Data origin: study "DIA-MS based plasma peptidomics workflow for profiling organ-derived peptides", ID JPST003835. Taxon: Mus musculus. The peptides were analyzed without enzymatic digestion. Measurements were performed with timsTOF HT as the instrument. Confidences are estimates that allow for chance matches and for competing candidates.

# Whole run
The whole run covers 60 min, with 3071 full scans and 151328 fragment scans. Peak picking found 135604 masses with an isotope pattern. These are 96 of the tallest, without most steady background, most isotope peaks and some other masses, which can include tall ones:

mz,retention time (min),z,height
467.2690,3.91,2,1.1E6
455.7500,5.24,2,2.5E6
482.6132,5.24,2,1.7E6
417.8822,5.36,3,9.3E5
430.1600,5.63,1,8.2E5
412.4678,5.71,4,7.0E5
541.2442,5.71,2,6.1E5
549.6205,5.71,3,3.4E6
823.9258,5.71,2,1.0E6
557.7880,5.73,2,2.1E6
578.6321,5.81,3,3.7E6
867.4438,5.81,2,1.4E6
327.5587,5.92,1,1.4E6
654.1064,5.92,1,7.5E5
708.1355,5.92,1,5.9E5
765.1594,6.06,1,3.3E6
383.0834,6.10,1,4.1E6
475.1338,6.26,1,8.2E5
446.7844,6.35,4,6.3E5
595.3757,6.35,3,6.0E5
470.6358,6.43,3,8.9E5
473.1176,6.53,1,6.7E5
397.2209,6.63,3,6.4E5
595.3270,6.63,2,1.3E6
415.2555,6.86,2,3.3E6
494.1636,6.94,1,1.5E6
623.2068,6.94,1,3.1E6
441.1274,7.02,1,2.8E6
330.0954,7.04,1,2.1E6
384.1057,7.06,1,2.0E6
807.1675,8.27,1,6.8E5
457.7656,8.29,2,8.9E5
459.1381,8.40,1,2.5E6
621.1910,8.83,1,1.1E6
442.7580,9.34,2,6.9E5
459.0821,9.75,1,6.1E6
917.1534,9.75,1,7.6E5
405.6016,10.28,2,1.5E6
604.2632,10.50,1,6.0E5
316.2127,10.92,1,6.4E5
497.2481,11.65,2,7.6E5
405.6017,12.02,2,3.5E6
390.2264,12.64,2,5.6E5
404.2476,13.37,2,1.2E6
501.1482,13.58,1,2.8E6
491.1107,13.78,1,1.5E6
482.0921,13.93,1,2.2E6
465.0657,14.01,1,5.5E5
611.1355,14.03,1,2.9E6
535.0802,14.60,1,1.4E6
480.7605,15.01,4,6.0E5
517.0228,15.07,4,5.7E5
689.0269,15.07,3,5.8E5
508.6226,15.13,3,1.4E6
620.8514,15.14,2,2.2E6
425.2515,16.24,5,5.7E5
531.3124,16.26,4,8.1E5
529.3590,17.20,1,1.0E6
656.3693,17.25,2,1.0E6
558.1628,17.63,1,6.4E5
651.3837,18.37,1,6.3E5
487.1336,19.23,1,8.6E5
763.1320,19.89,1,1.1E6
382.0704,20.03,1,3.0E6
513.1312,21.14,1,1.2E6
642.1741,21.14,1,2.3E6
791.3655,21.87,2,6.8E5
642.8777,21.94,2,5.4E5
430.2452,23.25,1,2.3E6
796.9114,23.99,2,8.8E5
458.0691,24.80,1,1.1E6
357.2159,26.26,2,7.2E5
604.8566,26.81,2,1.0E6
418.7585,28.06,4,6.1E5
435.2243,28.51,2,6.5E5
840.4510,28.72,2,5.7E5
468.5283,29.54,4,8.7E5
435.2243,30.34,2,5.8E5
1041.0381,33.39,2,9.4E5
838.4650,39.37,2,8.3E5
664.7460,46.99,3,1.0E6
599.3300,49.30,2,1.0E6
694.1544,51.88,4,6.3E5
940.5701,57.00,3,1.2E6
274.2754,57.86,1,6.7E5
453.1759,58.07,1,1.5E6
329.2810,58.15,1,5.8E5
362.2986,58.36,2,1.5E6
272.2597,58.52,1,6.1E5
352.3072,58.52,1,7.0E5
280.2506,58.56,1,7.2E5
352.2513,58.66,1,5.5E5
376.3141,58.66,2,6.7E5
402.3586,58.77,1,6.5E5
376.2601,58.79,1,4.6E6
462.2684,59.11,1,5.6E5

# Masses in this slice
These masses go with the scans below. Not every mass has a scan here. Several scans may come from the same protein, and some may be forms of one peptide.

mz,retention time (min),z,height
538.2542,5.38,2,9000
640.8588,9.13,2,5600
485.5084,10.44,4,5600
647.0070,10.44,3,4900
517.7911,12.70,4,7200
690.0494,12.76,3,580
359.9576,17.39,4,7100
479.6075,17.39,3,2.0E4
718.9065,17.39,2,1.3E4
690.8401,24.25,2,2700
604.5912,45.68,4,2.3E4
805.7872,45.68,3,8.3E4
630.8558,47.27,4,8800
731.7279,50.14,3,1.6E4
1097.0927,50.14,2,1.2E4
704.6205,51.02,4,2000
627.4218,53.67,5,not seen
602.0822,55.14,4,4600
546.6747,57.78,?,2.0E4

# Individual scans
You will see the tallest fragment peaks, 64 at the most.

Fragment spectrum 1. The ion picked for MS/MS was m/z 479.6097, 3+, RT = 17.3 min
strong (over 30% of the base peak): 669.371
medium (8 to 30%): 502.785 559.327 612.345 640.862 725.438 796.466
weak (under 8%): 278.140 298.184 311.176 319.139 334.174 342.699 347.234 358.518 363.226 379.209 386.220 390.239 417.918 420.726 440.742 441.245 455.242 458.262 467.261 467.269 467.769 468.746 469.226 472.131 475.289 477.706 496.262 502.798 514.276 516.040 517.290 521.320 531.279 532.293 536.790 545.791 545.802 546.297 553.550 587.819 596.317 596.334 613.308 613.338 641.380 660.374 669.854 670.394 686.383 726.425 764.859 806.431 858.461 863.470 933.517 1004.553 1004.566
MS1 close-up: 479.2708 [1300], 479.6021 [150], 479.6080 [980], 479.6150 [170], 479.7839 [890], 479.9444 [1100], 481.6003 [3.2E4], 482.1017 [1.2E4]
Marked peaks:
347.234: y(3)
475.289: y(4)
612.345: y(5)
725.438: y(6)
363.226: y(6)^2+
796.466: y(7)
933.517: y(8)
467.269: y(8)^2+
1004.566: y(9)
502.785: y(9)^2+
559.327: y(10)^2+
640.862: y(11)^2+
669.371: y(12)^2+
545.791: b(10)^2+
458.262: y(4)-NH3
660.374: y(12)-H2O^2+
536.790: b(10)-H2O^2+
379.209: internal-IHQ
467.769: y(8)^2+ iso1
546.297: b(10)^2+ iso1
Candidate: VGYLAHAIHQVTK (99%)
From: Aspartate aminotransferase, mitochondrial (Got2, P05202)

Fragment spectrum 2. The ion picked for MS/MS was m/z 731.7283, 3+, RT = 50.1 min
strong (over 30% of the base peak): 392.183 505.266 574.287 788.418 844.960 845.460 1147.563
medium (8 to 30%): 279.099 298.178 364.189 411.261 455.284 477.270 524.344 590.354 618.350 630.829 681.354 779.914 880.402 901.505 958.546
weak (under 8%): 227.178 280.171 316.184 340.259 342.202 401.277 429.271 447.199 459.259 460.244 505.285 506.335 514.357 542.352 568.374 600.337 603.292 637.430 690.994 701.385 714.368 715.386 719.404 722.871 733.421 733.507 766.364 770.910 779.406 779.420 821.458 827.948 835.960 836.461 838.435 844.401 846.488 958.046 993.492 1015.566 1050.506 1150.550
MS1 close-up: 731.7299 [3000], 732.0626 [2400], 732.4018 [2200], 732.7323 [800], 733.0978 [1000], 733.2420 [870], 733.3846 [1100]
Marked peaks:
447.199: y(3)
766.364: y(5)
880.402: y(6)
993.492: y(7)
1050.506: y(8)
1147.563: y(9)
574.287: y(9)^2+
630.829: y(10)^2+
681.354: y(11)^2+
788.418: y(13)^2+
844.960: y(14)^2+
901.505: y(15)^2+
958.046: y(16)^2+
1015.566: y(17)^2+
279.099: b(2)
392.183: b(3)
505.266: b(4)
618.350: b(5)
722.871: y(12)-H2O^2+
779.406: y(13)-H2O^2+
835.960: y(14)-H2O^2+
600.337: b(5)-H2O
364.189: a(3)
477.270: a(4)
590.354: a(5)
227.178: internal-LL
340.259: internal-LLI
342.202: internal-DLL
429.271: internal-ILTT
455.284: internal-DLLI
836.461: y(14)-H2O^2+ iso1
845.460: y(14)^2+ iso1
958.546: y(16)^2+ iso1
Candidate: YDLLILTTIPGLNYRHYQ (98%)
From: Epididymis-specific alpha-mannosidase (Man2b2, O54782)

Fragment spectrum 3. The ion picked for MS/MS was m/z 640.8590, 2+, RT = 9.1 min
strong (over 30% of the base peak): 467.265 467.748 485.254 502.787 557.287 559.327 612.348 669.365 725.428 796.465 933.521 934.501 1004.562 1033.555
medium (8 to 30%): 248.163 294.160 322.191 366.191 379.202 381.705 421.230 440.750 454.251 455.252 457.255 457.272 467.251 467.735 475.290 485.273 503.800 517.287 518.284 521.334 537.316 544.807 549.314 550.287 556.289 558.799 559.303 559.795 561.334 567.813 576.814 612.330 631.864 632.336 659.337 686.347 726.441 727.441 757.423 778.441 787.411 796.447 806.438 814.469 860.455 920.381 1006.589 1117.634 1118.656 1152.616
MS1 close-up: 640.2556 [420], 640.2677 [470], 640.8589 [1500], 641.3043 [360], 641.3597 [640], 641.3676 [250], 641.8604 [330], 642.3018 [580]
Compared with scan 1, the neutral mass is about 156.10 Da lighter. Recurring here: that scan's y(5), y(6), y(7), y(8), y(8)^2+, y(9), y(9)^2+ and y(10)^2+. Moved by the same mass, divided by the ion's charge: that scan's b(10)^2+ to 467.748 (b(8)^2+ here).
Marked peaks:
248.163: y(2)
475.290: y(4)
612.348: y(5)
725.428: y(6)
796.465: y(7)
933.521: y(8)
467.265: y(8)^2+
1004.562: y(9)
502.787: y(9)^2+
1117.634: y(10)
559.327: y(10)^2+
485.254: b(4)
556.289: b(5)
669.365: b(6)
806.438: b(7)
934.501: b(8)
467.748: b(8)^2+
1033.555: b(9)
517.287: b(9)^2+
567.813: b(10)^2+
457.272: y(4)-H2O
558.799: b(10)-H2O^2+
559.303: b(10)-NH3^2+
457.255: a(4)
778.441: a(7)
631.864: prec-H2O^2+
632.336: prec-NH3^2+
Candidate: YLAHAIHQVTK (99%)
From: Aspartate aminotransferase, mitochondrial (Got2, P05202)

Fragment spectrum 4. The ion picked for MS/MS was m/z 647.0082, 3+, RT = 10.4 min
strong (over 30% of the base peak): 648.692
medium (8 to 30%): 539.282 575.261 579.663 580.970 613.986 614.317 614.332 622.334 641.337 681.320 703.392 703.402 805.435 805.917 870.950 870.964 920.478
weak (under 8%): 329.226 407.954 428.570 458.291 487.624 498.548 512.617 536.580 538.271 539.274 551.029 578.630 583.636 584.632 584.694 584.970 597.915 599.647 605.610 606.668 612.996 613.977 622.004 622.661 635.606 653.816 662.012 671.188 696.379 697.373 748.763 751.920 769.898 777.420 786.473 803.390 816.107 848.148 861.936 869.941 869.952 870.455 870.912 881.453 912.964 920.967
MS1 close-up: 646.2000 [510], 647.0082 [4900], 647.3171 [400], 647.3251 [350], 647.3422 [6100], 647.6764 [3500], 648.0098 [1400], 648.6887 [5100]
Marked peaks:
777.420: y(7)
696.379: y(12)^2+
769.898: y(13)^2+
805.435: y(14)^2+
869.952: y(15)^2+
920.478: y(16)^2+
613.986: y(16)^3+
641.337: prec-NH3^3+
614.317: y(16)^3+ iso1
870.455: y(15)^2+ iso1
870.950: y(15)^2+ iso2
870.964: y(15)^2+ iso2
Candidate: VTEAFKRDTNSKKMNLG (90%)
From: Aspartate aminotransferase, mitochondrial (Got2, P05202)

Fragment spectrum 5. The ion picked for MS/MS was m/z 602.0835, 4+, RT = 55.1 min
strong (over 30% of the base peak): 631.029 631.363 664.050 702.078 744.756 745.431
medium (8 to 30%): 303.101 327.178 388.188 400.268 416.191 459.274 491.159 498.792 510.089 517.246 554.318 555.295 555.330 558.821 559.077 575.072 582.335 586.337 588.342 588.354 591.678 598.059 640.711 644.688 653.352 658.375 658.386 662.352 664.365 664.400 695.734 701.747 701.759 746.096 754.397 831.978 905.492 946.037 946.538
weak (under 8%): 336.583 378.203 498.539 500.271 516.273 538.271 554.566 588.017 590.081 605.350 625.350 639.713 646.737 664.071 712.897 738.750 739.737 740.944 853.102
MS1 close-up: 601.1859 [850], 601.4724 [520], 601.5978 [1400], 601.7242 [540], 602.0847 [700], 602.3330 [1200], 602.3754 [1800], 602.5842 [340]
Marked peaks:
459.274: y(5)
653.352: y(7)
327.178: y(7)^2+
754.397: y(8)
555.295: y(11)^2+
831.978: y(16)^2+
588.017: y(17)^3+
946.037: y(18)^2+
631.029: y(18)^3+
664.050: y(19)^3+
701.747: y(20)^3+
744.756: y(21)^3+
558.821: y(21)^4+
303.101: b(2)
416.191: b(3)
712.897: b(12)^2+
905.492: b(16)^2+
388.188: a(3)
631.363: y(18)^3+ iso1
702.078: y(20)^3+ iso1
946.538: y(18)^2+ iso1
Candidate: [Acetyl]-MELVEVLKRGVQQVTGHGGLRG (99%)
From: NADH dehydrogenase [ubiquinone] 1 alpha subcomplex subunit 12 (Ndufa12, Q7TMF3)

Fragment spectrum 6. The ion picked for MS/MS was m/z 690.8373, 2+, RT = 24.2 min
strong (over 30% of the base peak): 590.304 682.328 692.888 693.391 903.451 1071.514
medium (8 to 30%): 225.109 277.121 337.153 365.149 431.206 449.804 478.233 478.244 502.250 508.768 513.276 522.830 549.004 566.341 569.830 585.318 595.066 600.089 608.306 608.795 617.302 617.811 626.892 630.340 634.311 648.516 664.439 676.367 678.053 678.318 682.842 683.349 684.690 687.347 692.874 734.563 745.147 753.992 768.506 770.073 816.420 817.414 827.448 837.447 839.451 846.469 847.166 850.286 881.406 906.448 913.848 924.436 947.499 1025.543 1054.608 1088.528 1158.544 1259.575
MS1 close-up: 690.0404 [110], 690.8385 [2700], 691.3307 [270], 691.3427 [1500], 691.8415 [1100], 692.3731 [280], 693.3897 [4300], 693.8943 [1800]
Marked peaks:
431.206: y(3)
630.340: y(5)
816.420: y(6)
903.451: y(7)
508.768: y(8)^2+
590.304: y(9)^2+
365.149: b(3)
478.233: b(4)
608.306: b(10)^2+
277.121: y(2)-NH3
337.153: a(3)
682.328: prec-NH3^2+
Candidate: NSYLSWKAHQF (99%)
From: Mitochondrial inner membrane protein Mpv17 (Mpv17, P19258)

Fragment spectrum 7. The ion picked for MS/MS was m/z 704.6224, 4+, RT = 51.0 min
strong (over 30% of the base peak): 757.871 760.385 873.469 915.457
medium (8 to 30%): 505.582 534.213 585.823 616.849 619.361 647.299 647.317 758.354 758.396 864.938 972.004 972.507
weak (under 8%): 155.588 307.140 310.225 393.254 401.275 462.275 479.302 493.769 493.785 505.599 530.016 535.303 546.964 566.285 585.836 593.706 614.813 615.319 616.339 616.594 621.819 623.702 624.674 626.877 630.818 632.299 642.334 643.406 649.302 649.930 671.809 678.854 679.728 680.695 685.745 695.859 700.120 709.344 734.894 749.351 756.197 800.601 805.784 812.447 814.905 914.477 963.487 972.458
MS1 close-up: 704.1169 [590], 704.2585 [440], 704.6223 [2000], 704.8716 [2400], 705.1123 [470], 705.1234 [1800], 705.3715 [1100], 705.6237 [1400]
Marked peaks:
709.344: y(11)^2+
757.871: y(12)^2+
505.582: y(12)^3+
864.938: y(14)^2+
915.457: y(15)^2+
972.004: y(16)^2+
534.213: b(5)
647.299: b(6)
760.385: b(7)
873.469: b(8)
749.351: y(12)-NH3^2+
963.487: y(16)-NH3^2+
700.120: prec-H2O^4+
Candidate: PSAYDLLILTTIPGLNYRHYQVMH (90%)
From: Epididymis-specific alpha-mannosidase (Man2b2, O54782)

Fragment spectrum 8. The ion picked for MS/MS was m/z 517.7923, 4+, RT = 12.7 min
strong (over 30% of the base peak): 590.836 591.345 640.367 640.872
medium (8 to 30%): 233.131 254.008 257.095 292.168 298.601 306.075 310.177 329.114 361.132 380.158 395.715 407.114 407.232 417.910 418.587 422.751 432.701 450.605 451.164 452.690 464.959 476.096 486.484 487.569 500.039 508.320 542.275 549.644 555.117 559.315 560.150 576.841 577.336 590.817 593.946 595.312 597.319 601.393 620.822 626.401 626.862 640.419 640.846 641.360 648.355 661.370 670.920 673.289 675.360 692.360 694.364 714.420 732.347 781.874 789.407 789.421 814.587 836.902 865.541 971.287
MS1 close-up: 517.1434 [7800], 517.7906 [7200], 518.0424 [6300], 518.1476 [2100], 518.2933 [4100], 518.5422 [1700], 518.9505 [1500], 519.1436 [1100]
Marked peaks:
310.177: y(2)
407.232: y(3)
595.312: y(5)
692.360: y(6)
789.421: y(7)
865.541: b(7)
590.836: b(9)^2+
640.367: b(10)^2+
641.360: b(16)^3+
292.168: y(2)-H2O
640.872: b(10)^2+ iso1
Candidate: TTRKKIHEWVPPSTPYK (99%)
From: NADH dehydrogenase [ubiquinone] 1 alpha subcomplex subunit 12 (Ndufa12, Q7TMF3)

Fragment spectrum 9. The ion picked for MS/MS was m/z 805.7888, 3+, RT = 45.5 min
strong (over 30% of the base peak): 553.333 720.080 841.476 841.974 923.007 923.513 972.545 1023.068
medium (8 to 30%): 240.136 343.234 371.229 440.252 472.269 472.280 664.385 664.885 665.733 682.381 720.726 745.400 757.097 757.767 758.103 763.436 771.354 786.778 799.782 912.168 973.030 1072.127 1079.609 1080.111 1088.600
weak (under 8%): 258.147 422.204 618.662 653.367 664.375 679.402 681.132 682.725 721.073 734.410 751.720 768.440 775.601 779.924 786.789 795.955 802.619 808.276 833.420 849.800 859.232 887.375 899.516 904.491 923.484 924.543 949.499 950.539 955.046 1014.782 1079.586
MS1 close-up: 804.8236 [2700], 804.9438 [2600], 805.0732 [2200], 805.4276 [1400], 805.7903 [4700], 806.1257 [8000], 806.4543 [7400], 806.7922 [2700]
Marked peaks:
422.204: y(3)
664.375: y(10)^2+
841.476: y(13)^2+
923.007: y(14)^2+
972.545: y(15)^2+
1023.068: y(16)^2+
1079.609: y(17)^2+
720.080: y(17)^3+
757.767: y(18)^3+
786.778: y(19)^3+
258.147: b(3)
371.229: b(4)
472.280: b(5)
734.410: b(7)
1088.600: b(10)
679.402: b(12)^2+
240.136: b(3)-H2O
553.333: b(6)-H2O
343.234: a(4)
799.782: prec-H2O^3+
758.103: y(18)^3+ iso1
841.974: y(13)^2+ iso1
923.513: y(14)^2+ iso1
1080.111: y(17)^2+ iso1
Candidate: GSIITVYPKEIRTFFIKFQQ (90%)
From: Epididymis-specific alpha-mannosidase (Man2b2, O54782)

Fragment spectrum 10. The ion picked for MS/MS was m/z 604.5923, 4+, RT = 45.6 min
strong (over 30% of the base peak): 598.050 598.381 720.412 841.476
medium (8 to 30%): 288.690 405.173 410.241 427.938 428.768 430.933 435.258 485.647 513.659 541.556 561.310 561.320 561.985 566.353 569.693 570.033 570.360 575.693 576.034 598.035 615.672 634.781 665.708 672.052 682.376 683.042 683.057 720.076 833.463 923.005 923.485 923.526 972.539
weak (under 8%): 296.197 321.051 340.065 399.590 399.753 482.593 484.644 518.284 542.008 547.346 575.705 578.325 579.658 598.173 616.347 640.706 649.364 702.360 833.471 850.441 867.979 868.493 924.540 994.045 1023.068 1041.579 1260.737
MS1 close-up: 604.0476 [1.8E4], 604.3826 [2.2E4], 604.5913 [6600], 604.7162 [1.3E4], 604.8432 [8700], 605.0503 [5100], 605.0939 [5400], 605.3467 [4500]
Same neutral mass as scan 9, at another charge and at about the same time. Recurring here: scan 9's y(13)^2+, y(14)^2+, y(15)^2+, y(16)^2+ and y(17)^3+.
Marked peaks:
841.476: y(13)^2+
561.320: y(13)^3+
923.005: y(14)^2+
615.672: y(14)^3+
972.539: y(15)^2+
1023.068: y(16)^2+
682.376: y(16)^3+
720.076: y(17)^3+
405.173: y(3)-NH3
867.979: b(15)-H2O^2+
720.412: y(17)^3+ iso1
Candidate: GSIITVYPKEIRTFFIKFQQ (90%)
From: Epididymis-specific alpha-mannosidase (Man2b2, O54782)

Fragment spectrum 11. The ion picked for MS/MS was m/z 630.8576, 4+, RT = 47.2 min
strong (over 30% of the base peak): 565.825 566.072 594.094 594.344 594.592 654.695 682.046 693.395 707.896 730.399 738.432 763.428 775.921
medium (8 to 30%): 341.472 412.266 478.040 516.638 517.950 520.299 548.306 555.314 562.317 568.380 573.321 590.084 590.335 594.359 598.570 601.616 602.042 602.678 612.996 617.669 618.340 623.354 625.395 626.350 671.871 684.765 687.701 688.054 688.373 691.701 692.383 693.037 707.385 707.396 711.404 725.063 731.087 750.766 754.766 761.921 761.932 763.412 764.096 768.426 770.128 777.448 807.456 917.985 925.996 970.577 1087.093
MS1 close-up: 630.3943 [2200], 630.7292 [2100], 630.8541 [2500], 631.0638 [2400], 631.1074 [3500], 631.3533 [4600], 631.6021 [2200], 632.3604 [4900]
Marked peaks:
970.577: y(8)
671.871: b(11)^2+
707.396: b(12)^2+
775.921: b(13)^2+
654.695: b(16)^3+
687.701: b(17)^3+
730.399: b(18)^3+
763.428: b(19)^3+
626.350: prec-H2O^4+
412.266: internal-RALA
738.432: internal-PWKVQV
Candidate: [Acetyl]-ALWRAYQRALAAHPWKVQVLT (90%)
From: Mitochondrial inner membrane protein Mpv17 (Mpv17, P19258)

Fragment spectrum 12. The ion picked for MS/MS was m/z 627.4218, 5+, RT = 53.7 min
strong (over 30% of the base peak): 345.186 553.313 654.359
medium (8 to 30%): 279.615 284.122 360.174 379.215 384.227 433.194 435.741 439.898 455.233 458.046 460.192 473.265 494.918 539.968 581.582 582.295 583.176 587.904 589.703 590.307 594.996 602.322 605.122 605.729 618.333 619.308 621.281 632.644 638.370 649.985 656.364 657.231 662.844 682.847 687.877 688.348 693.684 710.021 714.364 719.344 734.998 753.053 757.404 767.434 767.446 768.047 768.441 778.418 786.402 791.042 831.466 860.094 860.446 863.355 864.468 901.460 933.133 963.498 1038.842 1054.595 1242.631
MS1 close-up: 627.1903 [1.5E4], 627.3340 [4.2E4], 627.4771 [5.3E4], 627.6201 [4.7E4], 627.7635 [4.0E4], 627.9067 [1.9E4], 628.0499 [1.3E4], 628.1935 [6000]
Marked peaks: none made
Candidate: unidentified

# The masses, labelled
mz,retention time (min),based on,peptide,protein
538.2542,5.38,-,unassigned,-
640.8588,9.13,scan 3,YLAHAIHQVTK,Got2
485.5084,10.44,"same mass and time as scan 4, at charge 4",VTEAFKRDTNSKKMNLG,Got2
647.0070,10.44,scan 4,VTEAFKRDTNSKKMNLG,Got2
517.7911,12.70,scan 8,TTRKKIHEWVPPSTPYK,Ndufa12
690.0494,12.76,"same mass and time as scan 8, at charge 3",TTRKKIHEWVPPSTPYK,Ndufa12
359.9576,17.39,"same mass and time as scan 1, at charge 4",VGYLAHAIHQVTK,Got2
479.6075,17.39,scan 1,VGYLAHAIHQVTK,Got2
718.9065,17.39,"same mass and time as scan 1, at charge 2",VGYLAHAIHQVTK,Got2
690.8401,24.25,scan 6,NSYLSWKAHQF,Mpv17
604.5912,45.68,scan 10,GSIITVYPKEIRTFFIKFQQ,Man2b2
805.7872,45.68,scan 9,GSIITVYPKEIRTFFIKFQQ,Man2b2
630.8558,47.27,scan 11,[Acetyl]-ALWRAYQRALAAHPWKVQVLT,Mpv17
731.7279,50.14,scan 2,YDLLILTTIPGLNYRHYQ,Man2b2
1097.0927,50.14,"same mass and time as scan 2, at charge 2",YDLLILTTIPGLNYRHYQ,Man2b2
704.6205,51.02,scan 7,PSAYDLLILTTIPGLNYRHYQVMH,Man2b2
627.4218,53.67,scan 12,unassigned,-
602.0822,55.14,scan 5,[Acetyl]-MELVEVLKRGVQQVTGHGGLRG,Ndufa12
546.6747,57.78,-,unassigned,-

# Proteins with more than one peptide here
- Scans 1, 3 and 4: 3 peptides of Aspartate aminotransferase, mitochondrial (Got2, P05202). These scans cover residues 47-63 and 418-430 of its 430 residues.
- Scans 2, 7, 9 and 10: 3 peptides of Epididymis-specific alpha-mannosidase (Man2b2, O54782). These scans cover residues 533-556 and 999-1018 of its 1018 residues.
- Scans 5 and 8: 2 peptides of NADH dehydrogenase [ubiquinone] 1 alpha subcomplex subunit 12 (Ndufa12, Q7TMF3). These scans cover residues 1-22 and 129-145 of its 145 residues.
- Scans 6 and 11: 2 peptides of Mitochondrial inner membrane protein Mpv17 (Mpv17, P19258). These scans cover residues 2-22 and 166-176 of its 176 residues.